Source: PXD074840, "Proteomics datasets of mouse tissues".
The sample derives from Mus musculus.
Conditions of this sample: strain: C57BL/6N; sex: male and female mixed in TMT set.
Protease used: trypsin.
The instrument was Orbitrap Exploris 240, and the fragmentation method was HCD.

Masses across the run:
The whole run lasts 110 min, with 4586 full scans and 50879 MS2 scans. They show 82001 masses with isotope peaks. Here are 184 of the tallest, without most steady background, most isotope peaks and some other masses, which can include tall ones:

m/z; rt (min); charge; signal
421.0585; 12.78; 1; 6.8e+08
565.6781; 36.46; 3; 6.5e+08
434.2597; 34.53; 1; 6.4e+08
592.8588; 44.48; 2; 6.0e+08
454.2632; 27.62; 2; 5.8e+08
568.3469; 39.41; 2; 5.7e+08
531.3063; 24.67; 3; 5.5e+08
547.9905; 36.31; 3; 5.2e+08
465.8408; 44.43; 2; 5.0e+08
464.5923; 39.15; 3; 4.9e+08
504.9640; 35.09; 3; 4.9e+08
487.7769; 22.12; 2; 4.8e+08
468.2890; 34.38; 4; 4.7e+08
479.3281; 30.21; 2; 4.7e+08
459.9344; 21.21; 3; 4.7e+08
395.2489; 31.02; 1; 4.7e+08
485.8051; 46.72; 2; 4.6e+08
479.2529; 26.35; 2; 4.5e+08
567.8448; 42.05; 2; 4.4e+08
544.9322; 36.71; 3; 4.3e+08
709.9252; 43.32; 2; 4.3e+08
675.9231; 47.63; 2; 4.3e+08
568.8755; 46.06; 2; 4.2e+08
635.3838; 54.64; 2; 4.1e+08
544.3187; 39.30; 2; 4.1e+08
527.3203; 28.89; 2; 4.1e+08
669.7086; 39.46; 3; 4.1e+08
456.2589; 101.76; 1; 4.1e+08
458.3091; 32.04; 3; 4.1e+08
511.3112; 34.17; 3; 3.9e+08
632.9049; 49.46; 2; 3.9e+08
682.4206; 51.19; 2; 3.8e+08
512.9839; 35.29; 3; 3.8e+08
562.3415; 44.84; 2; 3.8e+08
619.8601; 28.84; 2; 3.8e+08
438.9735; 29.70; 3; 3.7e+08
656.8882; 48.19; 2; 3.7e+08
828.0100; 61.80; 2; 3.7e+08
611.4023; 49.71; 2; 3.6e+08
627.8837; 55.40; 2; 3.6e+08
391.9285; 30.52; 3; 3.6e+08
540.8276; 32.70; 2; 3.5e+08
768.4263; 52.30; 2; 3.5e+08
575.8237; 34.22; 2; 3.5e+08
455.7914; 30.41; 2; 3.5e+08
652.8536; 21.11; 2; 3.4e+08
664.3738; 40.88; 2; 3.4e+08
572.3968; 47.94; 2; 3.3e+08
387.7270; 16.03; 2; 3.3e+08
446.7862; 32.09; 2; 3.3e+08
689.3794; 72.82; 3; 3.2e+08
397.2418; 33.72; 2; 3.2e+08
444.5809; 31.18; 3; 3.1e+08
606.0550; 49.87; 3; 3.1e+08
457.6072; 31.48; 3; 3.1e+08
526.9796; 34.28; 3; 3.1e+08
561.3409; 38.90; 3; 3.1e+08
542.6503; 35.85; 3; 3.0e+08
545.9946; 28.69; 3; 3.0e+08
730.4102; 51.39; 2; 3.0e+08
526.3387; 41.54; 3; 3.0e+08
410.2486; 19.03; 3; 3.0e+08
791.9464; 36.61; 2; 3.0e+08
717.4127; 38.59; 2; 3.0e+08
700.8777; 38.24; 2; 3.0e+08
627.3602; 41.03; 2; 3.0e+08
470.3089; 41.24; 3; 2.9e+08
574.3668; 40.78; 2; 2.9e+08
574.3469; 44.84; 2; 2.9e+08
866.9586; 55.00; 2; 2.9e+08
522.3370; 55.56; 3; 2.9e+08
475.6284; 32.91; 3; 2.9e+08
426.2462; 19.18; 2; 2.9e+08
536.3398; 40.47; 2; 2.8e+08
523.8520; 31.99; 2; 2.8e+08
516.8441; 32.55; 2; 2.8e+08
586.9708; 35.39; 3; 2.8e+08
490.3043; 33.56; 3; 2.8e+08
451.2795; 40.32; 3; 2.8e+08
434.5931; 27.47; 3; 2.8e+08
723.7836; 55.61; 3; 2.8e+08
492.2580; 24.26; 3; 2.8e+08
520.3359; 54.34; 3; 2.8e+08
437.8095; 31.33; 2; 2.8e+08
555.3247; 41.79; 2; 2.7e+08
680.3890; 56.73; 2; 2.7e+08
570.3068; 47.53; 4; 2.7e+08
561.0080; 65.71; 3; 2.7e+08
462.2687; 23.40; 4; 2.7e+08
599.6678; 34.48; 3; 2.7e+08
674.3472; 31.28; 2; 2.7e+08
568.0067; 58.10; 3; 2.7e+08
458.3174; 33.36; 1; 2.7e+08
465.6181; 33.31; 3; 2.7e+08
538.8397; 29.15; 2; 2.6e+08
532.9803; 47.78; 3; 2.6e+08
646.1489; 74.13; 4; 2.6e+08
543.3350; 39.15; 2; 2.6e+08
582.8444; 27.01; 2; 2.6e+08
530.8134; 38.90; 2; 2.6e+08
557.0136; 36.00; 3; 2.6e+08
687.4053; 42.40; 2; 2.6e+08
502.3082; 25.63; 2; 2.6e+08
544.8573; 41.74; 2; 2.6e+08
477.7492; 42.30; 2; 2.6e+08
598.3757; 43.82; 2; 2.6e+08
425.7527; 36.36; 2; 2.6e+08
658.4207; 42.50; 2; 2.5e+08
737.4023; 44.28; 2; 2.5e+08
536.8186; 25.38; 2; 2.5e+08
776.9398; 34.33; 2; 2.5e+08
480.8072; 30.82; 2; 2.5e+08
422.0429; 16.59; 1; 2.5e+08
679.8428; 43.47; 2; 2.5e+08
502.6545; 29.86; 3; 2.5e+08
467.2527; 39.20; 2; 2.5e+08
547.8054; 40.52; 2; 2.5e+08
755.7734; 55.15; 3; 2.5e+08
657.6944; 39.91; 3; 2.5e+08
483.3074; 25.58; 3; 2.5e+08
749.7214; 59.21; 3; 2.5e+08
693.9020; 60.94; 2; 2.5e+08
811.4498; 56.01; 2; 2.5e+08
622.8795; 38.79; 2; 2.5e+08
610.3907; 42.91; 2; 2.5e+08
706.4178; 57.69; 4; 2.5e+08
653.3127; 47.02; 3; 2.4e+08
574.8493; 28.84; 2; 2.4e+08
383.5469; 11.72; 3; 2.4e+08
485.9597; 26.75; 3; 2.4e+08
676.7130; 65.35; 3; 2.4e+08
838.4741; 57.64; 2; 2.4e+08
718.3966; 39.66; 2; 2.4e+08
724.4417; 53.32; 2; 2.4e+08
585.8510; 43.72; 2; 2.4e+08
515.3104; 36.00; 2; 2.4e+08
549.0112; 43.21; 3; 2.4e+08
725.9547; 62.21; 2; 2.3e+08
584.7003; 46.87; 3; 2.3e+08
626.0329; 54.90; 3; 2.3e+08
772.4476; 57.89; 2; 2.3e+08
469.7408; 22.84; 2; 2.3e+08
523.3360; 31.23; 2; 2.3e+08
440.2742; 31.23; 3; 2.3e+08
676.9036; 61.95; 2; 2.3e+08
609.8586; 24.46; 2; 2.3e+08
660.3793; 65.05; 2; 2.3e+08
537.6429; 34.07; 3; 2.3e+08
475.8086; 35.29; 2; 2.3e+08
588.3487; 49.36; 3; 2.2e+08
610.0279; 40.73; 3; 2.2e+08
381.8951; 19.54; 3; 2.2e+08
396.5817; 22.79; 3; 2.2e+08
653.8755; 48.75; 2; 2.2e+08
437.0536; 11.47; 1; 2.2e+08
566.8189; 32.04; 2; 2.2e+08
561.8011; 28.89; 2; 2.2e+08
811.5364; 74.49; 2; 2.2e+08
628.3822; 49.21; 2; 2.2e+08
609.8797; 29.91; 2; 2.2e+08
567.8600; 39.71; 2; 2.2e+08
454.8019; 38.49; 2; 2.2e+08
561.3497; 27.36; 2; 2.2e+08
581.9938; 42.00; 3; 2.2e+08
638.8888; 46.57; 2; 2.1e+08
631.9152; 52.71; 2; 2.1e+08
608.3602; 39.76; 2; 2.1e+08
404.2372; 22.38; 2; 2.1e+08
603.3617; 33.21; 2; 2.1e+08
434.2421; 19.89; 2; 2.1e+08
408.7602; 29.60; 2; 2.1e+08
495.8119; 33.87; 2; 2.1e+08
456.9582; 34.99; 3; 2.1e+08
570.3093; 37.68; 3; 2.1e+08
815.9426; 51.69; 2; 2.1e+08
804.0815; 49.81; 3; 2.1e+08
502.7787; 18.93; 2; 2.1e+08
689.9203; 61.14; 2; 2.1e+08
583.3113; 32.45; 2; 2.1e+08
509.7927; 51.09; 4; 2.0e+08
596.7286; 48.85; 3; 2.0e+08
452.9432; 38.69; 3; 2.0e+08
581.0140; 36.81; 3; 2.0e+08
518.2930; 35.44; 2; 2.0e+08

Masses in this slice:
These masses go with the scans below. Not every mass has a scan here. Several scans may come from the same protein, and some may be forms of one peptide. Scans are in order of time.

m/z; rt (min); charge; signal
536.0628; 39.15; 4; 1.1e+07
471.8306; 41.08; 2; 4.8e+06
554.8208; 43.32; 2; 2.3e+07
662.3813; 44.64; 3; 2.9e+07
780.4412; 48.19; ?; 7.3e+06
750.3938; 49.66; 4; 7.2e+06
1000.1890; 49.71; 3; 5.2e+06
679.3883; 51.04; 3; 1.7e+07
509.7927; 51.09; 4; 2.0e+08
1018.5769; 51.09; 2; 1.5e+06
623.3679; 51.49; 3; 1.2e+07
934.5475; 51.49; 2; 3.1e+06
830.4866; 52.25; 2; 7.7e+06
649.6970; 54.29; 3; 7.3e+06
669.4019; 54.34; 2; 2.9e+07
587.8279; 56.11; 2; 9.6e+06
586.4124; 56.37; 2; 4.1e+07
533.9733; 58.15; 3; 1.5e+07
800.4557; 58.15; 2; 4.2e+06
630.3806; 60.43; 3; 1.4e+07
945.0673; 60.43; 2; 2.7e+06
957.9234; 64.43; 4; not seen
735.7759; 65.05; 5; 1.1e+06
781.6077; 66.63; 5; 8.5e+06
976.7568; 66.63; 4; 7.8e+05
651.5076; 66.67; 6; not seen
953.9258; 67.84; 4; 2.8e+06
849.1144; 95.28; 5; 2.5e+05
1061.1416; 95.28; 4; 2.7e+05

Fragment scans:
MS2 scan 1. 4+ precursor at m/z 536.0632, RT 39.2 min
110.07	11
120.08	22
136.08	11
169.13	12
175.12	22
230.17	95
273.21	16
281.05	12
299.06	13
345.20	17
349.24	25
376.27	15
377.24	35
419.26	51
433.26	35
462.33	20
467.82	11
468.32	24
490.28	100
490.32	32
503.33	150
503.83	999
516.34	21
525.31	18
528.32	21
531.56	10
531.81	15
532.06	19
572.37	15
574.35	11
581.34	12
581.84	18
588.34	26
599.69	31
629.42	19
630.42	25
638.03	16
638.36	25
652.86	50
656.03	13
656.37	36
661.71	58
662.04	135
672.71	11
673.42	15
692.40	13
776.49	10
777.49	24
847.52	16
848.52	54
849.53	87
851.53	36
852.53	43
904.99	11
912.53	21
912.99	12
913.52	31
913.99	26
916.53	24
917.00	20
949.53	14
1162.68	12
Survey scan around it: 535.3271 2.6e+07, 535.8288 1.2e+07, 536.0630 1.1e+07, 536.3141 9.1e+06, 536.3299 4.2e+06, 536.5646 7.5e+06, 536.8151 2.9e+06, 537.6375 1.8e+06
Peak annotations: 175.12 y1 | 419.26 y5++ | 1162.68 y8 | 581.84 y8++ | 599.69 y11+++ | 345.20 b1 | 433.26 b3++ | 490.28 b4++ | 588.34 b6++ | 652.86 b7++ | 572.37 y3-NH3 | 673.42 y4-NH3 | 949.53 y6-NH3 | 531.56 prec-H2O++++ | 531.81 prec-NH3++++ | 120.08 imm F | 136.08 imm Y | 230.17 intact tag | 532.06 prec-NH3++++ M+1
Peptide candidates:
- (tmt)-DYK(tmt)NPVEFTGK(tmt)R [0.99]
From: Flavin-containing monooxygenase 5 (Fmo5, P97872)

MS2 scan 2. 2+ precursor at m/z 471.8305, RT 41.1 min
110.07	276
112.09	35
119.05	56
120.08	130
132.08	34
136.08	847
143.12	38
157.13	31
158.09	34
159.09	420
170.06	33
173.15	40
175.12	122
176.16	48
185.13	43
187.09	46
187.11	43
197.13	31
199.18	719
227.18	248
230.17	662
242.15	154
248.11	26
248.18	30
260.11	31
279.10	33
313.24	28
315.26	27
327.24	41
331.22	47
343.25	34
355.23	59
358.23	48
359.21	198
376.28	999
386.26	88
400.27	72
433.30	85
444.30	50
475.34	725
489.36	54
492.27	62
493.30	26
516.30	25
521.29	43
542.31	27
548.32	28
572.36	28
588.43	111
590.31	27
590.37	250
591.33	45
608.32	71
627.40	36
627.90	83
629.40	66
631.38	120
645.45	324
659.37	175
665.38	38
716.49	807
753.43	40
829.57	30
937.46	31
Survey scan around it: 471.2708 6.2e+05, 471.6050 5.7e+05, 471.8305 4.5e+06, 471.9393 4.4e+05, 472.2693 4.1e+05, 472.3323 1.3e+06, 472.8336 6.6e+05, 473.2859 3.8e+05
Peak annotations: 376.28 y1 | 475.34 y2 | 588.43 y3 | 645.45 y4 | 716.49 y5 | 829.57 y6 | 227.18 b2 | 355.23 b4 | 199.18 a2 | 327.24 a4 | 157.13 int(IA-CO) | 185.13 int(IA) | 242.15 int(IAG) | 230.17 intact tag
Peptide candidates:
- IIAGLVK(tmt) [0.99]
From: Flavin-containing monooxygenase 5 (Fmo5, P97872)

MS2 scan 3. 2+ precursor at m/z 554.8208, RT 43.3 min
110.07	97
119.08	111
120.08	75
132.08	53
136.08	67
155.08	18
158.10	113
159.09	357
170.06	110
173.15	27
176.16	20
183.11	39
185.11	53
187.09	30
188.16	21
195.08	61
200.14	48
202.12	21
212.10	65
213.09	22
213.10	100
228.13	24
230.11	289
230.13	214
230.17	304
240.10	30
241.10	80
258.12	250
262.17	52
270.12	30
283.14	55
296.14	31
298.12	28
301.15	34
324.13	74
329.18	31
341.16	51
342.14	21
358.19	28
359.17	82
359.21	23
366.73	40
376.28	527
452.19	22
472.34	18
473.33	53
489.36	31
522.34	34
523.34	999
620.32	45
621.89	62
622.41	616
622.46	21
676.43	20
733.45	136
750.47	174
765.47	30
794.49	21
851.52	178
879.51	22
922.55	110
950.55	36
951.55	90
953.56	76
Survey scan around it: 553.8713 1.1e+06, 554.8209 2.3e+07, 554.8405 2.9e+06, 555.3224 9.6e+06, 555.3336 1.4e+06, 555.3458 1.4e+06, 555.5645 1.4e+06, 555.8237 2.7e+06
Peak annotations: 376.28 y1 | 523.34 y2 | 622.41 y3 | 750.47 y4 | 851.52 y5 | 922.55 y6 | 258.12 b2 | 359.17 b3 | 733.45 y4-NH3 | 341.16 b3-H2O | 230.13 a2 | 200.14 int(QV-CO) | 202.12 int(TQ-CO) | 212.10 int(TQ-H2O) | 228.13 int(QV) | 230.11 int(TQ) | 283.14 int(ATQ-H2O) | 301.15 int(ATQ) | 329.18 int(TQV) | 120.08 imm F | 159.09 imm W | 230.17 intact tag
Peptide candidates:
- WATQVFK(tmt) [0.99]
From: Flavin-containing monooxygenase 5 (Fmo5, P97872) (or a close relative)

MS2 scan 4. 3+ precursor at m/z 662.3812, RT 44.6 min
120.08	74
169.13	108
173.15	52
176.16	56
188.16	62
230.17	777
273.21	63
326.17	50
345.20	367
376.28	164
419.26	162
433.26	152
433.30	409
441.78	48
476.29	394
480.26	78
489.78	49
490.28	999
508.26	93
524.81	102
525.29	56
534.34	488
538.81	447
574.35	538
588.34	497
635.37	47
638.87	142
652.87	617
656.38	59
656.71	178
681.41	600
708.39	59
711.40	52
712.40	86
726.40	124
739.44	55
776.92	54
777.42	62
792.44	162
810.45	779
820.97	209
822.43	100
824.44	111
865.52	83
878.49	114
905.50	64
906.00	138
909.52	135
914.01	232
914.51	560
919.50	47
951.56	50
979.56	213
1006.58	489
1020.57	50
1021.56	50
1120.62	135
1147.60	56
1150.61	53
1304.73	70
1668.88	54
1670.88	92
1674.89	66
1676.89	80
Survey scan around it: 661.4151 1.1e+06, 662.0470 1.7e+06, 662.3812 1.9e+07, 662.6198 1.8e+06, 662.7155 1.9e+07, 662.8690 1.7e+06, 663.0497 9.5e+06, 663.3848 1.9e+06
Relative to scan 1, this peptide measures about 156.10 Da lighter. The peaks in common include that scan's b1, b3++, b4++, b6++ and b7++. Moved by the same mass: that scan's y8 to 1006.58 (y7 here).
Peak annotations: 376.28 y1 | 433.30 y2 | 534.34 y3 | 681.41 y4 | 810.45 y5 | 909.52 y6 | 1006.58 y7 | 1120.62 y8 | 739.44 y9++ | 820.97 y10++ | 345.20 b1 | 508.26 b2 | 865.52 b3 | 433.26 b3++ | 979.56 b4 | 490.28 b4++ | 538.81 b5++ | 588.34 b6++ | 1304.73 b7 | 652.87 b7++ | 726.40 b8++ | 776.92 b9++ | 792.44 y5-H2O | 480.26 a2 | 951.56 a4 | 656.38 prec-H2O+++ | 656.71 prec-NH3+++ | 326.17 int(PVE) | 635.37 int(YK(tmt)N) | 120.08 imm F | 230.17 intact tag
Peptide candidates:
- (tmt)-DYK(tmt)NPVEFTGK(tmt) [0.99]
From: Flavin-containing monooxygenase 5 (Fmo5, P97872)

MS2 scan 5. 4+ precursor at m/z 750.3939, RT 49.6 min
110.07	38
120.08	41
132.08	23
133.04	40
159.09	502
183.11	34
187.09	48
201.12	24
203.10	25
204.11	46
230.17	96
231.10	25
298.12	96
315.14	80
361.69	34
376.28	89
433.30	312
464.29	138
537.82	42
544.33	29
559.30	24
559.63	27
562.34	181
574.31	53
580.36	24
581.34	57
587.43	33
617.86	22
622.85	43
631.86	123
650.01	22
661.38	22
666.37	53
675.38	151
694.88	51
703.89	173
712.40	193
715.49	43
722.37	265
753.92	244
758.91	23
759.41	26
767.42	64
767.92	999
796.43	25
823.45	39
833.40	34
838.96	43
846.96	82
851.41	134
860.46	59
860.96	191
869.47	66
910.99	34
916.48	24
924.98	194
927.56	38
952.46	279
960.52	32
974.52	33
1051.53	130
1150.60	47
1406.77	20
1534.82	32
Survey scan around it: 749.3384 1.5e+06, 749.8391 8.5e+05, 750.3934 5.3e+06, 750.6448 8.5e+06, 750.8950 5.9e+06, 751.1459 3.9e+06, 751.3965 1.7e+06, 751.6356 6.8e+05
Peak annotations: 376.28 y1 | 433.30 y2 | 562.34 y3 | 722.37 y4 | 361.69 y4++ | 851.41 y5 | 952.46 y6 | 1051.53 y7 | 1150.60 y8 | 587.43 b1 | 715.49 b2 | 927.56 b4 | 464.29 b4++ | 537.82 b5++ | 581.34 b6++ | 631.86 b7++ | 675.38 b8++ | 1406.77 b9 | 703.89 b9++ | 1534.82 b10 | 767.92 b10++ | 860.96 b11++ | 924.98 b12++ | 974.52 b13++ | 544.33 y3-H2O | 833.40 y5-H2O | 622.85 b7-H2O++ | 666.37 b8-H2O++ | 694.88 b9-H2O++ | 758.91 b10-H2O++ | 759.41 b10-NH3++ | 916.48 b12-NH3++ | 183.11 int(VT-H2O) | 201.12 int(VT) | 203.10 int(TE-CO) | 231.10 int(TE) | 315.14 int(QW) | 120.08 imm F | 133.04 imm C(cam) | 159.09 imm W | 230.17 intact tag
Peptide candidates:
- (tmt)-K(tmt)QPDFSTSGQWQVVTEC(cam)EGK(tmt) [0.99]
From: Flavin-containing monooxygenase 5 (Fmo5, P97872)

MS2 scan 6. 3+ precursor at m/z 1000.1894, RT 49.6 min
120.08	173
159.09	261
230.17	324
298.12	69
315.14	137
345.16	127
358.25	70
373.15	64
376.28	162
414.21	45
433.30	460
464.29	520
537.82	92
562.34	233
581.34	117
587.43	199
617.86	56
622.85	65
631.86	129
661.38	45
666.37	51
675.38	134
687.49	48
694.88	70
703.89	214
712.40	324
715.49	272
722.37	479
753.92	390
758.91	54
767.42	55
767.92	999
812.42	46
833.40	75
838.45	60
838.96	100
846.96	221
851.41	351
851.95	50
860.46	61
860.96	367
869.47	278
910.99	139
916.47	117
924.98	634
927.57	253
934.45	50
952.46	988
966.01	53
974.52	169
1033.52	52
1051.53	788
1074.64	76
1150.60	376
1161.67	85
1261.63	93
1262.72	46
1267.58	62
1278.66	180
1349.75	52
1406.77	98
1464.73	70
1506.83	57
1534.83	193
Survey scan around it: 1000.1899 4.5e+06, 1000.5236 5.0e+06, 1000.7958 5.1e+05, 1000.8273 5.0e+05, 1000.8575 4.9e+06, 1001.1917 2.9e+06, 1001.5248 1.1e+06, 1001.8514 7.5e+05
Same neutral mass as scan 5, in a different charge state and at about the same time. Recurring here: that scan's y1, y2, y3, y4, y5, y6, y7 and y8.
Peak annotations: 376.28 y1 | 433.30 y2 | 562.34 y3 | 722.37 y4 | 851.41 y5 | 952.46 y6 | 1051.53 y7 | 1150.60 y8 | 1278.66 y9 | 1464.73 y10 | 587.43 b1 | 715.49 b2 | 358.25 b2++ | 927.57 b4 | 464.29 b4++ | 1074.64 b5 | 537.82 b5++ | 1161.67 b6 | 581.34 b6++ | 1262.72 b7 | 631.86 b7++ | 1349.75 b8 | 675.38 b8++ | 1406.77 b9 | 703.89 b9++ | 1534.83 b10 | 767.92 b10++ | 860.96 b11++ | 924.98 b12++ | 974.52 b13++ | 833.40 y5-H2O | 934.45 y6-H2O | 1033.52 y7-H2O | 1261.63 y9-NH3 | 622.85 b7-H2O++ | 666.37 b8-H2O++ | 694.88 b9-H2O++ | 758.91 b10-H2O++ | 851.95 b11-H2O++ | 916.47 b12-NH3++ | 966.01 b13-NH3++ | 687.49 a2 | 1506.83 a10 | 315.14 int(QW) | 414.21 int(WQV) | 120.08 imm F | 159.09 imm W | 230.17 intact tag
Peptide candidates:
- (tmt)-K(tmt)QPDFSTSGQWQVVTEC(cam)EGK(tmt) [0.99]
From: Flavin-containing monooxygenase 5 (Fmo5, P97872)

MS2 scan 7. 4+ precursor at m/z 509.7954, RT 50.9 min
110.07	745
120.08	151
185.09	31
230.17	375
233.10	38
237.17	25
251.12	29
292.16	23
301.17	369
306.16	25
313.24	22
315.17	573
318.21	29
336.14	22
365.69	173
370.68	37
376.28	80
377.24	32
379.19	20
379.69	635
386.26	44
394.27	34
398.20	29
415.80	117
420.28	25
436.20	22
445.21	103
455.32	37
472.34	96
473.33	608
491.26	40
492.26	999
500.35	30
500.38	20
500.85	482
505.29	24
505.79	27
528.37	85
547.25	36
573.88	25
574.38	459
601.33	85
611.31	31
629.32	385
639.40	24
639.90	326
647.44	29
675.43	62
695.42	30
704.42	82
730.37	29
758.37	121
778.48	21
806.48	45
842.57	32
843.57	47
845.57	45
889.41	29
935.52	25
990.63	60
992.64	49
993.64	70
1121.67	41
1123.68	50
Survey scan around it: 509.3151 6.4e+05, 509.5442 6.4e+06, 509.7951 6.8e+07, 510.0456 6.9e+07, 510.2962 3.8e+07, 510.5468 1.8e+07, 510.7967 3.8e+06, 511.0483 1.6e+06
Peak annotations: 376.28 y1 | 473.33 y2 | 237.17 y2++ | 415.80 y3++ | 472.34 y4++ | 500.85 y5++ | 574.38 y6++ | 639.90 y7++ | 704.42 y8++ | 377.24 b1 | 492.26 b2 | 629.32 b3 | 315.17 b3++ | 758.37 b4 | 379.69 b4++ | 889.41 b5 | 445.21 b5++ | 547.25 b7++ | 455.32 y2-H2O | 695.42 y8-H2O++ | 611.31 b3-H2O | 306.16 b3-H2O++ | 370.68 b4-H2O++ | 436.20 b5-H2O++ | 601.33 a3 | 730.37 a4 | 505.29 prec-H2O++++ | 336.14 int(MFG) | 528.37 int(GLK(tmt)) | 110.07 imm H | 120.08 imm F | 230.17 intact tag
Peptide candidates:
- (tmt)-FDHEMFGLK(tmt)PK(tmt) [0.99]
From: Flavin-containing monooxygenase 5 (Fmo5, P97872)

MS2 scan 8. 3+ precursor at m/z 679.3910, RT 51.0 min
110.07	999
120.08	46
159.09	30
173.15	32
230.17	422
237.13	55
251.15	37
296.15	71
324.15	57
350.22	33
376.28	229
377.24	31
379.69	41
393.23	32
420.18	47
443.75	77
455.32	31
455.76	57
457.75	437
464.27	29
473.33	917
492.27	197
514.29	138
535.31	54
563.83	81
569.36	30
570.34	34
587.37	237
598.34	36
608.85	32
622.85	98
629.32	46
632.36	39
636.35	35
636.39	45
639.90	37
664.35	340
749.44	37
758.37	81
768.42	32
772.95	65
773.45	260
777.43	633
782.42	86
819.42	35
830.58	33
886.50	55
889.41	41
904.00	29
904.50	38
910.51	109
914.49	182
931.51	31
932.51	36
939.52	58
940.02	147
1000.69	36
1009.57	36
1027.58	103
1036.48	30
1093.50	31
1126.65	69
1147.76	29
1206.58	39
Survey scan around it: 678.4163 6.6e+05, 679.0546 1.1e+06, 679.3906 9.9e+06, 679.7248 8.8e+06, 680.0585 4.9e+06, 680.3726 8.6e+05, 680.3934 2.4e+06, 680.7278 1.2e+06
The same neutral mass as scan 7, in a different charge state and at about the same time. Recurring here: that scan's b2, b3, b4, b4++, b5, y1, y2 and y7++.
Peak annotations: 376.28 y1 | 473.33 y2 | 830.58 y3 | 1000.69 y5 | 1147.76 y6 | 639.90 y7++ | 772.95 y9++ | 377.24 b1 | 492.27 b2 | 629.32 b3 | 758.37 b4 | 379.69 b4++ | 889.41 b5 | 1036.48 b6 | 1093.50 b7 | 1206.58 b8 | 782.42 b9++ | 455.32 y2-H2O | 464.27 a2 | 110.07 imm H | 120.08 imm F | 230.17 intact tag
Peptide candidates:
- (tmt)-FDHEMFGLK(tmt)PK(tmt) [0.99]
From: Flavin-containing monooxygenase 5 (Fmo5, P97872)
Likely also present: (tmt)-YAAELHLVHWNPK(tmt) (3+, m/z 679.39): 535.31 b3 | 587.37 y3 | 664.35 b4 | 773.45 y4 | 777.43 b5 | 910.51 y5 | 914.49 b6 | 1009.57 y6 | 1027.58 b7 | 1126.65 b8

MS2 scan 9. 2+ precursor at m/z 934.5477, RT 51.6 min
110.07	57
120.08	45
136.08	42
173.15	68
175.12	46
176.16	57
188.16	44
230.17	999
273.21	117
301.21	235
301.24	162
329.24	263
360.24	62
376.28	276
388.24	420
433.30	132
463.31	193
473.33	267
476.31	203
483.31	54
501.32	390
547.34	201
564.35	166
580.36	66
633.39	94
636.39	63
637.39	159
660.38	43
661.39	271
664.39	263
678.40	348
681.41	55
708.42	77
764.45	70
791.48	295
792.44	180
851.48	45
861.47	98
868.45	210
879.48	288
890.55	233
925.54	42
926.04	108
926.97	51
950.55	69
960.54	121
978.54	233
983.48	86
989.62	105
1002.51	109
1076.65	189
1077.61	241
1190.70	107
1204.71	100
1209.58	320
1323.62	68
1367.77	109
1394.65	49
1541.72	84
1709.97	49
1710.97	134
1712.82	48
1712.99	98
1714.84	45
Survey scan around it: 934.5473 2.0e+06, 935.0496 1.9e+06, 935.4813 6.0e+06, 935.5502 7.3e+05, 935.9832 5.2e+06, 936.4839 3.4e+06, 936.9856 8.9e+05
Peak annotations: 376.28 y1 | 463.31 y2 | 564.35 y3 | 678.40 y4 | 791.48 y5 | 890.55 y6 | 989.62 y7 | 1076.65 y8 | 1204.71 y9 | 1367.77 y10 | 301.21 b1 | 388.24 b2 | 501.32 b3 | 664.39 b4 | 879.48 b6 | 978.54 b7 | 1077.61 b8 | 1190.70 b9 | 660.38 y4-H2O | 483.31 b3-H2O | 861.47 b6-H2O | 960.54 b7-H2O | 273.21 a1 | 360.24 a2 | 473.33 a3 | 636.39 a4 | 851.48 a6 | 950.55 a7 | 925.54 prec-H2O++ | 926.04 prec-NH3++ | 136.08 imm Y | 230.17 intact tag
Peptide candidates:
- (tmt)-ASIYQSVVINTSK(tmt) [0.99]
From: Flavin-containing monooxygenase 5 (Fmo5, P97872)
Likely also present: (tmt)-VFANPEDC(cam)AGFGK(tmt) (2+, m/z 935.48): 433.30 y2 | 476.31 b2 | 547.34 b3 | 580.36 y3 | 637.39 y4 | 661.39 b4 | 708.42 y5 | 868.45 y6 | 983.48 y7 | 1002.51 b7 | 1209.58 y9 | 1323.62 y10 | 1394.65 y11 | 1541.72 y12

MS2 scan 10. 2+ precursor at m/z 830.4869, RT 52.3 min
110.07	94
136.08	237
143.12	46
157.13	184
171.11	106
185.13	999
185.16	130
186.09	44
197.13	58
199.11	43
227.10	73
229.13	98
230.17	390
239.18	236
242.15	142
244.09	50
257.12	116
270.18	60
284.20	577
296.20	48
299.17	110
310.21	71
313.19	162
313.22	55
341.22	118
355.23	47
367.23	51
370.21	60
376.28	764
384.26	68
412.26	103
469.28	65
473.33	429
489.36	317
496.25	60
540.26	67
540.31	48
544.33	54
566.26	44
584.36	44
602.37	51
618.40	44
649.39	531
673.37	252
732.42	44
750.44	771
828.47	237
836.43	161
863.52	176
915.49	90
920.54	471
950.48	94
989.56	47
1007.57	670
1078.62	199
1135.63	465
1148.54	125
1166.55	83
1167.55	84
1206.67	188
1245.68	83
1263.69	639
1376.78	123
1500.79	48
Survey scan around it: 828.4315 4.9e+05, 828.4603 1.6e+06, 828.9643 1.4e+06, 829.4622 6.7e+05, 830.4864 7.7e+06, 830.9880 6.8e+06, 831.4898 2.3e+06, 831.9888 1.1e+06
Peak annotations: 376.28 y1 | 489.36 y2 | 649.39 y3 | 750.44 y4 | 863.52 y5 | 920.54 y6 | 1007.57 y7 | 1078.62 y8 | 1135.63 y9 | 1206.67 y10 | 1263.69 y11 | 1376.78 y12 | 185.13 b2 | 284.20 b3 | 732.42 y4-H2O | 989.56 y7-H2O | 1245.68 y11-H2O | 157.13 a2 | 143.12 int(AV-CO) | 171.11 int(AV) | 186.09 int(GAG) | 242.15 int(IGA) | 257.12 int(GAGA) | 270.18 int(VIG) | 299.17 int(IGAG) | 341.22 int(AVIG) | 230.17 intact tag
Peptide candidates:
- IAVIGAGASGLTC(cam)IK(tmt) [0.99]
From: Flavin-containing monooxygenase 5 (Fmo5, P97872)

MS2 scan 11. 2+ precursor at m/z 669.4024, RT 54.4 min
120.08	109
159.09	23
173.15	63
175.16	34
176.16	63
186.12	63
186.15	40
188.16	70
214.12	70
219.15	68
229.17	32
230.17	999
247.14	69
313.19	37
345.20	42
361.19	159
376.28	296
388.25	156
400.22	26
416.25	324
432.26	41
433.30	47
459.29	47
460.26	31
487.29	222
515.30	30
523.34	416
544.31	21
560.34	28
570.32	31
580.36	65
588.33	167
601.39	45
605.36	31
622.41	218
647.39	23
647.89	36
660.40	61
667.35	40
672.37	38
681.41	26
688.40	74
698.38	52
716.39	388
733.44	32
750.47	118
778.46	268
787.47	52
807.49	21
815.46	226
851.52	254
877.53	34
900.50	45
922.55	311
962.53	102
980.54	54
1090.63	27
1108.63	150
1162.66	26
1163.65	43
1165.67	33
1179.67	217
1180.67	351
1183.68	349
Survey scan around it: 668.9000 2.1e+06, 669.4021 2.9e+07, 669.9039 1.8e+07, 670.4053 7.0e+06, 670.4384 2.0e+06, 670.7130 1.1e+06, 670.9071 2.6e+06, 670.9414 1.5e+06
Relative to scan 3, the neutral mass is about 229.16 Da heavier. Recurring here: that scan's y1, y2, y3, y4, y5 and y6. Moved by the same mass: that scan's b2 to 487.29, b3 to 588.33.
Peak annotations: 376.28 y1 | 523.34 y2 | 622.41 y3 | 750.47 y4 | 851.52 y5 | 922.55 y6 | 416.25 b1 | 487.29 b2 | 588.33 b3 | 716.39 b4 | 815.46 b5 | 962.53 b6 | 733.44 y4-NH3 | 570.32 b3-H2O | 698.38 b4-H2O | 388.25 a1 | 459.29 a2 | 560.34 a3 | 688.40 a4 | 787.47 a5 | 660.40 prec-H2O++ | 219.15 int(VF-CO) | 247.14 int(VF) | 400.22 int(ATQV) | 120.08 imm F | 159.09 imm W | 230.17 intact tag
Peptide candidates:
- (tmt)-WATQVFK(tmt) [0.99]
From: Flavin-containing monooxygenase 5 (Fmo5, P97872) (or a close relative)

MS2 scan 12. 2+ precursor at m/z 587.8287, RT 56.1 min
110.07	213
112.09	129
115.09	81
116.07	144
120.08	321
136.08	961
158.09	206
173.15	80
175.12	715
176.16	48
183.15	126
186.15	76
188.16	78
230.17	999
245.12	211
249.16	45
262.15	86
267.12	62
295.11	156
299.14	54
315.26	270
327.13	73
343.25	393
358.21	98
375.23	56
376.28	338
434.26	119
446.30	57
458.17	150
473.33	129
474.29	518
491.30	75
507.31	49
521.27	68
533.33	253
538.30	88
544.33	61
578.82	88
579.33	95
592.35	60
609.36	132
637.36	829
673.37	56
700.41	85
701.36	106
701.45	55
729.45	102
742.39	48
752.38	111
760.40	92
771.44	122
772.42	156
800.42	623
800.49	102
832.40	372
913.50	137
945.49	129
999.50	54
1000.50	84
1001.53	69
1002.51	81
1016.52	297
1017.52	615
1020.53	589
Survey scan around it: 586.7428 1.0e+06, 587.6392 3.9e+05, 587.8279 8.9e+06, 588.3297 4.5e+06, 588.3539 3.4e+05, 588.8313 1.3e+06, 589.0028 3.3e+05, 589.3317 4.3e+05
Peak annotations: 175.12 y1 | 262.15 y2 | 375.23 y3 | 538.30 y4 | 701.36 y5 | 832.40 y6 | 343.25 b1 | 474.29 b2 | 637.36 b3 | 800.42 b4 | 913.50 b5 | 158.09 y1-NH3 | 245.12 y2-NH3 | 358.21 y3-NH3 | 521.27 y4-NH3 | 315.26 a1 | 446.30 a2 | 609.36 a3 | 772.42 a4 | 578.82 prec-H2O++ | 267.12 int(MY-CO) | 295.11 int(MY) | 299.14 int(YY-CO) | 327.13 int(YY) | 458.17 int(MYY) | 112.09 imm R-NH3 | 136.08 imm Y | 230.17 intact tag | 579.33 prec-H2O++ M+1
Peptide candidates:
- (tmt)-IMYYLSR [0.99]
From: Flavin-containing monooxygenase 5 (Fmo5, P97872)

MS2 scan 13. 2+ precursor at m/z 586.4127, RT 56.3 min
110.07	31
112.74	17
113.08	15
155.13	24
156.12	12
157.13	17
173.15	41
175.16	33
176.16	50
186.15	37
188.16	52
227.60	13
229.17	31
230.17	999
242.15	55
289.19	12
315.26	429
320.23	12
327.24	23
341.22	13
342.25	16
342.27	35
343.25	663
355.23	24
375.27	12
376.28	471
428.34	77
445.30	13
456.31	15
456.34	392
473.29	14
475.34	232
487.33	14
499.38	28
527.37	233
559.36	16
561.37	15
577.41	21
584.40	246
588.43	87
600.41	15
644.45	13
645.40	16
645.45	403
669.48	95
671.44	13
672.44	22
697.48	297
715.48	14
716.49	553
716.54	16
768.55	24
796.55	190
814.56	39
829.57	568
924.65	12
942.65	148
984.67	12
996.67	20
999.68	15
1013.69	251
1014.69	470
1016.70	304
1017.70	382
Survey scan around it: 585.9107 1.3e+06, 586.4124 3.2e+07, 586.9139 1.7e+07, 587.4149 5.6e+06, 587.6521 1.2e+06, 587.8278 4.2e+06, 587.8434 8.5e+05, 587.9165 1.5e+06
Compared with scan 2, this peptide measures about 229.16 Da heavier. The peaks in common include that scan's y1, y2, y3, y4, y5 and y6. Shifted by that mass: that scan's b2 to 456.34, b4 to 584.40.
Peak annotations: 376.28 y1 | 475.34 y2 | 588.43 y3 | 645.45 y4 | 716.49 y5 | 829.57 y6 | 343.25 b1 | 456.34 b2 | 527.37 b3 | 584.40 b4 | 697.48 b5 | 796.55 b6 | 315.26 a1 | 428.34 a2 | 499.38 a3 | 669.48 a5 | 768.55 a6 | 577.41 prec-H2O++ | 242.15 int(IAG) | 341.22 int(AGLV) | 355.23 int(IAGL) | 230.17 intact tag
Peptide candidates:
- (tmt)-IIAGLVK(tmt) [0.99]
From: Flavin-containing monooxygenase 5 (Fmo5, P97872)

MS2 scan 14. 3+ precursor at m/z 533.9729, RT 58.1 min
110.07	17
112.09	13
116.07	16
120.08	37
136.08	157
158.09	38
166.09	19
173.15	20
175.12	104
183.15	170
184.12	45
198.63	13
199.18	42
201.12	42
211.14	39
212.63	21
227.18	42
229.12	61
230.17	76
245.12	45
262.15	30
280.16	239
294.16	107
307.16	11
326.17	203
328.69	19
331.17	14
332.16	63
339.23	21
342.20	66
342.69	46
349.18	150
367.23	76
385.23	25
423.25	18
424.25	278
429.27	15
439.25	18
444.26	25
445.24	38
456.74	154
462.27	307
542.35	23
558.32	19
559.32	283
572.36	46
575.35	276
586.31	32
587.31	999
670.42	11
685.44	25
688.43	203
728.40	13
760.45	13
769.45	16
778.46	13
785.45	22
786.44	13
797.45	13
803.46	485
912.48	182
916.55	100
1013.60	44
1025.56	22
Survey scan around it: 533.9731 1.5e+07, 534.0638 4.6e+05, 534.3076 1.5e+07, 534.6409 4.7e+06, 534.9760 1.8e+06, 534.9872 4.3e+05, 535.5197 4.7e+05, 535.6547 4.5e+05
Peak annotations: 175.12 y1 | 262.15 y2 | 349.18 y3 | 462.27 y4 | 575.35 y5 | 688.43 y6 | 803.46 y7 | 916.55 y8 | 1013.60 y9 | 367.23 b1 | 184.12 b1++ | 424.25 b2 | 212.63 b2++ | 587.31 b3 | 294.16 b3++ | 342.69 b4++ | 797.45 b5 | 912.48 b6 | 456.74 b6++ | 1025.56 b7 | 158.09 y1-NH3 | 245.12 y2-NH3 | 331.17 y3-H2O | 332.16 y3-NH3 | 444.26 y4-H2O | 445.24 y4-NH3 | 558.32 y5-NH3 | 670.42 y6-H2O | 785.45 y7-H2O | 339.23 a1 | 559.32 a3 | 769.45 a5 | 183.15 int(PI-CO) | 199.18 int(LL-CO) | 201.12 int(LS) | 211.14 int(PI) | 227.18 int(LL) | 229.12 int(ID) | 326.17 int(PID) | 342.20 int(IDL) | 439.25 int(PIDL) | 110.07 imm H | 112.09 imm R-NH3 | 136.08 imm Y | 230.17 intact tag
Peptide candidates:
- (tmt)-HGYPIDLLLSSR [0.99]
From: Flavin-containing monooxygenase 5 (Fmo5, P97872)

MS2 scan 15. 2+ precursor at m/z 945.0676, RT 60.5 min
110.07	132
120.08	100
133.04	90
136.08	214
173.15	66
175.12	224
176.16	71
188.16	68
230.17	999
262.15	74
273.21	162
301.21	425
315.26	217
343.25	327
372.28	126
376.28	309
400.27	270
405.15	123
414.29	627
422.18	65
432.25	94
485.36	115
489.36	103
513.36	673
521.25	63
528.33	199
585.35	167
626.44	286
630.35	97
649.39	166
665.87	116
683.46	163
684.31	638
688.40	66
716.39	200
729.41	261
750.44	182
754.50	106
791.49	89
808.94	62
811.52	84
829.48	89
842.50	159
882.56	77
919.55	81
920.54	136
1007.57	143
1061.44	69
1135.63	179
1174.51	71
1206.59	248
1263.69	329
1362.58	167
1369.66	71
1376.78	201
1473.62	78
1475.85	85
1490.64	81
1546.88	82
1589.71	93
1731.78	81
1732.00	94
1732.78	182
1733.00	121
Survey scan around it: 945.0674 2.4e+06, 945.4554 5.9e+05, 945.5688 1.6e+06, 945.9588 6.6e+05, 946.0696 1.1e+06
Compared with scan 10, the neutral mass is about 229.16 Da heavier. Shared peaks include scan 10's y2, y3, y4, y6, y7, y9, y11 and y12. Shifted by that mass: scan 10's b2 to 414.29, b3 to 513.36.
Peak annotations: 376.28 y1 | 489.36 y2 | 649.39 y3 | 750.44 y4 | 920.54 y6 | 1007.57 y7 | 1135.63 y9 | 1263.69 y11 | 1376.78 y12 | 1475.85 y13 | 1546.88 y14 | 343.25 b1 | 414.29 b2 | 513.36 b3 | 626.44 b4 | 683.46 b5 | 754.50 b6 | 811.52 b7 | 882.56 b8 | 729.41 y13-H2O++ | 315.26 a1 | 485.36 a3 | 133.04 imm C(cam) | 230.17 intact tag
Peptide candidates:
- (tmt)-IAVIGAGASGLTC(cam)IK(tmt) [0.99]
From: Flavin-containing monooxygenase 5 (Fmo5, P97872)

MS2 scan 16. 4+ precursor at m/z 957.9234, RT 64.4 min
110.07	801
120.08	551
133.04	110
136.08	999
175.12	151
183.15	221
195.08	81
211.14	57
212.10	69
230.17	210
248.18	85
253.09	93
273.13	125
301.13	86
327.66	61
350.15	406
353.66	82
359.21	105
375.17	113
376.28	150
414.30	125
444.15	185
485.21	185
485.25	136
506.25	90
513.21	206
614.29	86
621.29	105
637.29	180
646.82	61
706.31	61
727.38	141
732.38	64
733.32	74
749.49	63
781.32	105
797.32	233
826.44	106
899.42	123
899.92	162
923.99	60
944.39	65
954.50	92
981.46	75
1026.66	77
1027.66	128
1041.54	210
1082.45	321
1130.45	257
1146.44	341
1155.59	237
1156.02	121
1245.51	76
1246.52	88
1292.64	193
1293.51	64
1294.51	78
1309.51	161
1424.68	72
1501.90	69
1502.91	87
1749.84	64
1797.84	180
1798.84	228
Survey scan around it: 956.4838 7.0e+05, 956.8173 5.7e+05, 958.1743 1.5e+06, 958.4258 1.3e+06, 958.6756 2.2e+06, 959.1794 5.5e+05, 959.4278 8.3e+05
Peak annotations: 175.12 y1 | 485.25 y3 | 614.29 y4 | 727.38 y5 | 826.44 y6 | 954.50 y7 | 1041.54 y8 | 1155.59 y9 | 1292.64 y10 | 646.82 y10++ | 1797.84 y14 | 899.42 y14++ | 359.21 b1 | 506.25 b2 | 637.29 b3 | 797.32 b4 | 944.39 b5 | 1146.44 b7 | 1309.51 b8 | 733.32 b4-CH4SO | 1082.45 b7-CH4SO | 1245.51 b8-CH4SO | 183.15 int(PI-CO) | 211.14 int(PI) | 212.10 int(PN) | 253.09 int(DH) | 273.13 int(HY-CO) | 301.13 int(HY) | 350.15 int(PDH) | 375.17 int(YPN) | 513.21 int(PDHY) | 110.07 imm H | 120.08 imm F | 133.04 imm C(cam) | 136.08 imm Y | 230.17 intact tag | 899.92 y14++ M+1 | 1246.52 b8-CH4SO M+1 | 1798.84 y14 M+1
Peptide candidates:
- (tmt)-EM(ox)MC(cam)FSDYPIPDHYPNYMHNSQVLEYFR [0.95]
From: Flavin-containing monooxygenase 5 (Fmo5, P97872)

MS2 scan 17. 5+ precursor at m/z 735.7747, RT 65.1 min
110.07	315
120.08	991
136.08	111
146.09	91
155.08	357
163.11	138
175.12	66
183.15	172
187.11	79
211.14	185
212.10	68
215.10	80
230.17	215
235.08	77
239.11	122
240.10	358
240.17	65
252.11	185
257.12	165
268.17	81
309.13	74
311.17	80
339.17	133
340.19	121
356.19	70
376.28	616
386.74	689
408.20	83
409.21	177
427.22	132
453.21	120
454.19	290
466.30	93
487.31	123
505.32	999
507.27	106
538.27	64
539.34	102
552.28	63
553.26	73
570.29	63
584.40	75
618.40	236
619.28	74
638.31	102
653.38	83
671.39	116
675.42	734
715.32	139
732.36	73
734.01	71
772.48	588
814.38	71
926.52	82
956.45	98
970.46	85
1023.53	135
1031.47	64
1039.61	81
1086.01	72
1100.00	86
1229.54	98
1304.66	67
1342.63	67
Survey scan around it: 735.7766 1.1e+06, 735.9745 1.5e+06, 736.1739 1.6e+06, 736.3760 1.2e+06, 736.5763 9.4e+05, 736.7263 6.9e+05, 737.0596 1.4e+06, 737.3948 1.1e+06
Peak annotations: 376.28 y1 | 505.32 y2 | 618.40 y3 | 675.42 y4 | 772.48 y5 | 386.74 y5++ | 257.12 b2 | 356.19 b3 | 570.29 b5 | 487.31 y2-H2O | 239.11 b2-H2O | 240.10 b2-NH3 | 339.17 b3-NH3 | 453.21 b4-H2O | 454.19 b4-NH3 | 552.28 b5-H2O | 553.26 b5-NH3 | 814.38 b7-H2O | 970.46 b9-H2O | 1031.47 b19-H2O++ | 1100.00 b20-H2O++ | 155.08 int(PG) | 183.15 int(LP-CO) | 187.11 int(VD-CO) | 211.14 int(LP) | 215.10 int(VD) | 268.17 int(PGI) | 340.19 int(PLE) | 427.22 int(PLES) | 110.07 imm H | 120.08 imm F | 230.17 intact tag
Peptide candidates:
- QQVDVFDGVLVC(cam)TGHHTDAHLPLESFPGIEK(tmt) [0.90]
From: Flavin-containing monooxygenase 5 (Fmo5, P97872)

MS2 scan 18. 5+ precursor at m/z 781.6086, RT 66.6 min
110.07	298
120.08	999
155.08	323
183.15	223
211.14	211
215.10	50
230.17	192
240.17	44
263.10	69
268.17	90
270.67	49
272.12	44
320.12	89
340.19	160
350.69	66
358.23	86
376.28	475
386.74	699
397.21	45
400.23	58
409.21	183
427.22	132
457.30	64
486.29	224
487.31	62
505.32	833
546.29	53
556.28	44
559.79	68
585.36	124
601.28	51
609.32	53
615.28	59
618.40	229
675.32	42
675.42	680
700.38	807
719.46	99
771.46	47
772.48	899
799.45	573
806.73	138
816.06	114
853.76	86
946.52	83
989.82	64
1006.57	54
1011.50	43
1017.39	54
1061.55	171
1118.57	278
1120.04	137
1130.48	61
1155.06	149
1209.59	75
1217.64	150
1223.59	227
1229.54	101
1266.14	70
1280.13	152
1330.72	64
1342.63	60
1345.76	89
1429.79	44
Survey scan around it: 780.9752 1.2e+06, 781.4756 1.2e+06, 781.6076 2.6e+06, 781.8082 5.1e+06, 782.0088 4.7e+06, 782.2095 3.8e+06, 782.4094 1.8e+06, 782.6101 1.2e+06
Compared with scan 17, this peptide measures about 229.17 Da heavier. Recurring here: scan 17's y1, y2, y3, y4, y5 and y5++. Moved by the same mass: scan 17's b2 to 486.29, b3 to 585.36, b5 to 799.45.
Peak annotations: 376.28 y1 | 505.32 y2 | 618.40 y3 | 675.42 y4 | 772.48 y5 | 386.74 y5++ | 1006.57 y7 | 1345.76 y10 | 358.23 b1 | 486.29 b2 | 585.36 b3 | 700.38 b4 | 799.45 b5 | 946.52 b6 | 1061.55 b7 | 1118.57 b8 | 1217.64 b9 | 1330.72 b10 | 1429.79 b11 | 1011.50 b16++ | 1155.06 b19++ | 1223.59 b20++ | 816.06 b20+++ | 1280.13 b21++ | 853.76 b21+++ | 487.31 y2-H2O | 155.08 int(PG) | 183.15 int(LP-CO) | 211.14 int(LP) | 215.10 int(VD) | 263.10 int(FD) | 268.17 int(PGI) | 272.12 int(DGV) | 320.12 int(FDG) | 340.19 int(PLE) | 397.21 int(PGIE) | 427.22 int(PLES) | 110.07 imm H | 120.08 imm F | 230.17 intact tag
Peptide candidates:
- (tmt)-QQVDVFDGVLVC(cam)TGHHTDAHLPLESFPGIEK(tmt) [0.99]
From: Flavin-containing monooxygenase 5 (Fmo5, P97872)

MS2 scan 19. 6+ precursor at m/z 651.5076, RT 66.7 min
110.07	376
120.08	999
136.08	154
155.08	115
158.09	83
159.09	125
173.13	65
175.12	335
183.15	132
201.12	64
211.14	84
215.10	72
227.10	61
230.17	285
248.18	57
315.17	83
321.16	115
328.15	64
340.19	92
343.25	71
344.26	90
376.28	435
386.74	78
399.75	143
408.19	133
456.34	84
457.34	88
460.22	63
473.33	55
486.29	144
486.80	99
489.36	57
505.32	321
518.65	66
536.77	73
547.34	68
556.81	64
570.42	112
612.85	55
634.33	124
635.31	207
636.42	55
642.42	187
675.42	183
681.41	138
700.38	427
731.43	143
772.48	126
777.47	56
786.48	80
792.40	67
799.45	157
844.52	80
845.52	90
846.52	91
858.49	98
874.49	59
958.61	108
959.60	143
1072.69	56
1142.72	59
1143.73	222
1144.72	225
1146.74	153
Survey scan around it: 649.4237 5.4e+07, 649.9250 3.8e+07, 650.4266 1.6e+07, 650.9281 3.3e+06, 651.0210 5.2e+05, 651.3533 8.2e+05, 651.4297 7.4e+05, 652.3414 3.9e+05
The same neutral mass as scan 18, in a different charge state and at about the same time. The peaks in common include that scan's b2, b4, b5, y1, y2, y4, y5 and y5++.
Peak annotations: 376.28 y1 | 505.32 y2 | 675.42 y4 | 772.48 y5 | 386.74 y5++ | 486.29 b2 | 700.38 b4 | 799.45 b5 | 340.19 int(PLE) | 110.07 imm H | 120.08 imm F | 230.17 intact tag
Peptide candidates:
- (tmt)-QQVDVFDGVLVC(cam)TGHHTDAHLPLESFPGIEK(tmt) [0.60]
From: Flavin-containing monooxygenase 5 (Fmo5, P97872), if the peptide is right

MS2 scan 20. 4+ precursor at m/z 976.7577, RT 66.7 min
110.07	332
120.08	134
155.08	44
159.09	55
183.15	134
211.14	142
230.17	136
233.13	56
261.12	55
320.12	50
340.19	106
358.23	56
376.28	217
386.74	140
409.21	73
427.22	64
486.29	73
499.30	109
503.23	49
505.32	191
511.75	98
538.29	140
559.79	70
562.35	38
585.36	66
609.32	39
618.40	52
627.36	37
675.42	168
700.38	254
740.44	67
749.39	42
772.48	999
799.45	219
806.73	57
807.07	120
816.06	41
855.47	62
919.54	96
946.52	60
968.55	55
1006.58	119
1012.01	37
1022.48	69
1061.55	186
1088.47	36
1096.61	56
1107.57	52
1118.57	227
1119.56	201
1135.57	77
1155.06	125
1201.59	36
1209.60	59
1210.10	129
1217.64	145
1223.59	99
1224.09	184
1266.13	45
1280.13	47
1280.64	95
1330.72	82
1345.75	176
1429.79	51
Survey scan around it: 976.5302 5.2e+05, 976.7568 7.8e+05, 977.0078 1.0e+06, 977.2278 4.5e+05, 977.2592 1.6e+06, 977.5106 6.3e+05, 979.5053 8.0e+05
The same neutral mass as scan 18, in a different charge state and at about the same time. Recurring here: scan 18's y1, y2, y3, y4, y5, y5++, y7 and y10.
Peak annotations: 376.28 y1 | 505.32 y2 | 618.40 y3 | 675.42 y4 | 772.48 y5 | 386.74 y5++ | 919.54 y6 | 1006.58 y7 | 1345.75 y10 | 1107.57 y18++ | 358.23 b1 | 486.29 b2 | 585.36 b3 | 700.38 b4 | 799.45 b5 | 946.52 b6 | 1061.55 b7 | 1118.57 b8 | 1217.64 b9 | 1330.72 b10 | 1429.79 b11 | 1155.06 b19++ | 1223.59 b20++ | 816.06 b20+++ | 1280.13 b21++ | 155.08 int(PG) | 183.15 int(LP-CO) | 211.14 int(LP) | 320.12 int(FDG) | 340.19 int(PLE) | 427.22 int(PLES) | 110.07 imm H | 120.08 imm F | 230.17 intact tag | 1224.09 b20++ M+1 | 1280.64 b21++ M+1
Peptide candidates:
- (tmt)-QQVDVFDGVLVC(cam)TGHHTDAHLPLESFPGIEK(tmt) [0.99]
From: Flavin-containing monooxygenase 5 (Fmo5, P97872)

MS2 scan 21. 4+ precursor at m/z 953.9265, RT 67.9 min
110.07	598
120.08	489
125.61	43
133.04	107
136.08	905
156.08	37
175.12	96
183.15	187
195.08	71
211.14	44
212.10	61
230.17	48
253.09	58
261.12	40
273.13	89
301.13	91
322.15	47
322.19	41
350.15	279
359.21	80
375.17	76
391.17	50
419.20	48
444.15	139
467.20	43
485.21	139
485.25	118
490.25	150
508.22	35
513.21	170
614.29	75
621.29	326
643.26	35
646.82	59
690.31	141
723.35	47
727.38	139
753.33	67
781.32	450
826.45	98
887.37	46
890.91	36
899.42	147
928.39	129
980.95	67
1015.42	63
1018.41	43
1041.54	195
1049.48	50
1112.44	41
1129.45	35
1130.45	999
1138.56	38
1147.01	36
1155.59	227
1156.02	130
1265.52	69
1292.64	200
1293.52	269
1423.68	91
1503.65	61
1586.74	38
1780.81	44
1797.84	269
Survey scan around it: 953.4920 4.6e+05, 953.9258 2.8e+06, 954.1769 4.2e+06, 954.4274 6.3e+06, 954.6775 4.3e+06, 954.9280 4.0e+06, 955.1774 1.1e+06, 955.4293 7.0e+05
Against scan 16, the neutral mass is about 15.99 Da lighter. The peaks in common include that scan's y4, y5, y6, y8, y10, y10++, y14 and y14++. Shifted by that mass: scan 16's b2 to 490.25, b3 to 621.29, b4 to 781.32, b5 to 928.39, b7 to 1130.45.
Peak annotations: 175.12 y1 | 322.19 y2 | 485.25 y3 | 614.29 y4 | 727.38 y5 | 826.45 y6 | 1041.54 y8 | 1292.64 y10 | 646.82 y10++ | 1423.68 y11 | 1586.74 y12 | 1797.84 y14 | 899.42 y14++ | 980.95 y15++ | 1049.48 y16++ | 359.21 b1 | 490.25 b2 | 621.29 b3 | 781.32 b4 | 928.39 b5 | 1015.42 b6 | 1130.45 b7 | 1293.52 b8 | 1503.65 b10 | 1138.56 y9-NH3 | 1780.81 y14-NH3 | 890.91 y14-NH3++ | 1147.01 y18-NH3++ | 1112.44 b7-H2O | 753.33 a4 | 1265.52 a8 | 183.15 int(PI-CO) | 211.14 int(PI) | 212.10 int(PN) | 253.09 int(DH) | 261.12 int(YP) | 273.13 int(HY-CO) | 301.13 int(HY) | 350.15 int(PDH) | 375.17 int(YPN) | 467.20 int(HNSQ) | 513.21 int(PDHY) | 643.26 int(PNYMH) | 723.35 int(PIPDHY) | 110.07 imm H | 120.08 imm F | 133.04 imm C(cam) | 136.08 imm Y | 230.17 intact tag
Peptide candidates:
- (tmt)-EMMC(cam)FSDYPIPDHYPNYMHNSQVLEYFR [0.99]
From: Flavin-containing monooxygenase 5 (Fmo5, P97872)

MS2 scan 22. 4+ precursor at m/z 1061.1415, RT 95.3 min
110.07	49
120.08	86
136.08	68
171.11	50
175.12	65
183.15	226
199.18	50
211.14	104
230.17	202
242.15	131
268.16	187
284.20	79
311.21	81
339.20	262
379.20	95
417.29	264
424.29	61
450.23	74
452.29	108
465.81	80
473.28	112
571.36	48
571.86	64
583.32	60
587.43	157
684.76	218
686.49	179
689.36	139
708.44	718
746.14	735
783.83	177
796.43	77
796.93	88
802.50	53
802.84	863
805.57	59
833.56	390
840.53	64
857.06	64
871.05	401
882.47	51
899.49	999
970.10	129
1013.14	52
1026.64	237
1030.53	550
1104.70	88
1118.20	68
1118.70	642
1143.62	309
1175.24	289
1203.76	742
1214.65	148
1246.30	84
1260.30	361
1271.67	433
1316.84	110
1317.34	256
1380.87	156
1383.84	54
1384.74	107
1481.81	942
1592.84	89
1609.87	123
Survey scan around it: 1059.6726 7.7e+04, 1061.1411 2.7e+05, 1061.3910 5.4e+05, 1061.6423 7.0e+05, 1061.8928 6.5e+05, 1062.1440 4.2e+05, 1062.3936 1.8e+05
Peak annotations: 175.12 y1 | 473.28 y4 | 689.36 y6 | 899.49 y8 | 1030.53 y9 | 1143.62 y10 | 1214.65 y11 | 1271.67 y12 | 1481.81 y14 | 1609.87 y15 | 587.43 b1 | 686.49 b2 | 833.56 b3 | 417.29 b3++ | 465.81 b4++ | 571.36 b6++ | 1383.84 b8 | 871.05 b9++ | 970.10 b11++ | 1026.64 b12++ | 684.76 b12+++ | 708.44 b13+++ | 1118.70 b14++ | 746.14 b14+++ | 1175.24 b15++ | 783.83 b15+++ | 1203.76 b16++ | 802.84 b16+++ | 1260.30 b17++ | 840.53 b17+++ | 1316.84 b18++ | 1380.87 b19++ | 882.47 y8-NH3 | 1592.84 y15-NH3 | 796.43 y15-H2O++ | 805.57 a3 | 171.11 int(IG) | 183.15 int(PL-CO) | 211.14 int(PL) | 242.15 int(IQ) | 268.16 int(PLG) | 284.20 int(IIG) | 339.20 int(IQP) | 452.29 int(LIQP) | 583.32 int(PLGAIM) | 120.08 imm F | 230.17 intact tag | 571.86 b6++ M+1 | 796.93 y15-H2O++ M+1 | 1317.34 b18++ M+1
Peptide candidates:
- (tmt)-K(tmt)VFPPNLEK(tmt)PTLAIIGLIQPLGAIMPISELQGR [0.99]
From: Flavin-containing monooxygenase 5 (Fmo5, P97872)

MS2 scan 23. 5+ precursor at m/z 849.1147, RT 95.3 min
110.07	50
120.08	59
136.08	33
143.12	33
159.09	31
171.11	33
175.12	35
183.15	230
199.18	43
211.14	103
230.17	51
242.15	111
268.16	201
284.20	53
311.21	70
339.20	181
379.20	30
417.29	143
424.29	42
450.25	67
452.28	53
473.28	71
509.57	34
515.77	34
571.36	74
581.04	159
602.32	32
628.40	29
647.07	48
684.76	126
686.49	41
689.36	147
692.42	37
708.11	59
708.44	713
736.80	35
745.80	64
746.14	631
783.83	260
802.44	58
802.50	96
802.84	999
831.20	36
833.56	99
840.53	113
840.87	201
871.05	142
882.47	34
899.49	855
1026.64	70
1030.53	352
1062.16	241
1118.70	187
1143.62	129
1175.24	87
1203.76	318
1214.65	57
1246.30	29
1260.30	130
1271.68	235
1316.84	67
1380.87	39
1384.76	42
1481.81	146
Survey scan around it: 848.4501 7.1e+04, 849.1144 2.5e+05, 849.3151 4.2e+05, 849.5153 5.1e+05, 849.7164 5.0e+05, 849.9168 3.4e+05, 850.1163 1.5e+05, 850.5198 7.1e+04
The same neutral mass as scan 22, at another charge and at about the same time. Shared peaks include scan 22's y4, y6, y8, y9, y10, y11, y12 and y14.
Peak annotations: 175.12 y1 | 473.28 y4 | 602.32 y5 | 689.36 y6 | 802.44 y7 | 899.49 y8 | 450.25 y8++ | 1030.53 y9 | 515.77 y9++ | 1143.62 y10 | 1214.65 y11 | 1271.68 y12 | 1384.76 y13 | 1481.81 y14 | 686.49 b2 | 833.56 b3 | 417.29 b3++ | 571.36 b6++ | 692.42 b8++ | 871.05 b9++ | 581.04 b9+++ | 647.07 b11+++ | 1026.64 b12++ | 684.76 b12+++ | 1062.16 b13++ | 708.44 b13+++ | 1118.70 b14++ | 746.14 b14+++ | 1175.24 b15++ | 783.83 b15+++ | 1203.76 b16++ | 802.84 b16+++ | 1260.30 b17++ | 840.53 b17+++ | 1316.84 b18++ | 1380.87 b19++ | 882.47 y8-NH3 | 143.12 int(IG-CO) | 171.11 int(IG) | 183.15 int(PL-CO) | 211.14 int(PL) | 242.15 int(IQ) | 268.16 int(PLG) | 284.20 int(IIG) | 339.20 int(IQP) | 452.28 int(LIQP) | 120.08 imm F | 230.17 intact tag | 840.87 b17+++ M+1
Peptide candidates:
- (tmt)-K(tmt)VFPPNLEK(tmt)PTLAIIGLIQPLGAIMPISELQGR [0.99]
From: Flavin-containing monooxygenase 5 (Fmo5, P97872)

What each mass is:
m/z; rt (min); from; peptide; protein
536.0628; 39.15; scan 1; (tmt)-DYK(tmt)NPVEFTGK(tmt)R; Fmo5
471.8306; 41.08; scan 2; IIAGLVK(tmt); Fmo5
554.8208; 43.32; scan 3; WATQVFK(tmt); Fmo5 (or a close relative)
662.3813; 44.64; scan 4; (tmt)-DYK(tmt)NPVEFTGK(tmt); Fmo5
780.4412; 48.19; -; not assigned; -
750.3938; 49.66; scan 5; (tmt)-K(tmt)QPDFSTSGQWQVVTEC(cam)EGK(tmt); Fmo5
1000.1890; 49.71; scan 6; (tmt)-K(tmt)QPDFSTSGQWQVVTEC(cam)EGK(tmt); Fmo5
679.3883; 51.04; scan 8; (tmt)-FDHEMFGLK(tmt)PK(tmt); Fmo5
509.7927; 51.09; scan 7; (tmt)-FDHEMFGLK(tmt)PK(tmt); Fmo5
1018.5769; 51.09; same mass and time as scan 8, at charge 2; (tmt)-FDHEMFGLK(tmt)PK(tmt); Fmo5
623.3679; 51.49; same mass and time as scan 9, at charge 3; (tmt)-ASIYQSVVINTSK(tmt); Fmo5
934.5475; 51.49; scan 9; (tmt)-ASIYQSVVINTSK(tmt); Fmo5
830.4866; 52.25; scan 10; IAVIGAGASGLTC(cam)IK(tmt); Fmo5
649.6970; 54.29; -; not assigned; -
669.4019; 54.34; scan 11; (tmt)-WATQVFK(tmt); Fmo5 (or a close relative)
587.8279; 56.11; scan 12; (tmt)-IMYYLSR; Fmo5
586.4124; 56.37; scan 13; (tmt)-IIAGLVK(tmt); Fmo5
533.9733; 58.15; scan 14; (tmt)-HGYPIDLLLSSR; Fmo5
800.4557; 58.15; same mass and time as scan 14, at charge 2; (tmt)-HGYPIDLLLSSR; Fmo5
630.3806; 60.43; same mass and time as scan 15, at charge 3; (tmt)-IAVIGAGASGLTC(cam)IK(tmt); Fmo5
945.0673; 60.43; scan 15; (tmt)-IAVIGAGASGLTC(cam)IK(tmt); Fmo5
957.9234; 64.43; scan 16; (tmt)-EM(ox)MC(cam)FSDYPIPDHYPNYMHNSQVLEYFR; Fmo5
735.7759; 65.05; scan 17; QQVDVFDGVLVC(cam)TGHHTDAHLPLESFPGIEK(tmt); Fmo5
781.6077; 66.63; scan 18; (tmt)-QQVDVFDGVLVC(cam)TGHHTDAHLPLESFPGIEK(tmt); Fmo5
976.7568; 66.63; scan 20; (tmt)-QQVDVFDGVLVC(cam)TGHHTDAHLPLESFPGIEK(tmt); Fmo5
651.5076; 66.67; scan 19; (tmt)-QQVDVFDGVLVC(cam)TGHHTDAHLPLESFPGIEK(tmt) (uncertain); Fmo5, if the peptide is right
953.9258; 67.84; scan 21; (tmt)-EMMC(cam)FSDYPIPDHYPNYMHNSQVLEYFR; Fmo5
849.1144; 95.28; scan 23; (tmt)-K(tmt)VFPPNLEK(tmt)PTLAIIGLIQPLGAIMPISELQGR; Fmo5
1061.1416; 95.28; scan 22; (tmt)-K(tmt)VFPPNLEK(tmt)PTLAIIGLIQPLGAIMPISELQGR; Fmo5

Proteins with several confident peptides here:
- Scans 1, 2, 3, 4, 5, 6, 7, 8, 9, 10, 11, 12, 13, 14, 15, 16, 17, 18, 20, 21, 22 and 23: 13 peptides of Flavin-containing monooxygenase 5 (Fmo5, P97872). These scans cover residues 6-20, 53-93, 116-166, 176-187, 228-246, 265-275, 293-299 and 355-394 of its 533 residues. 1 of the peptides could also come from a close relative. Scan 19 may belong here too.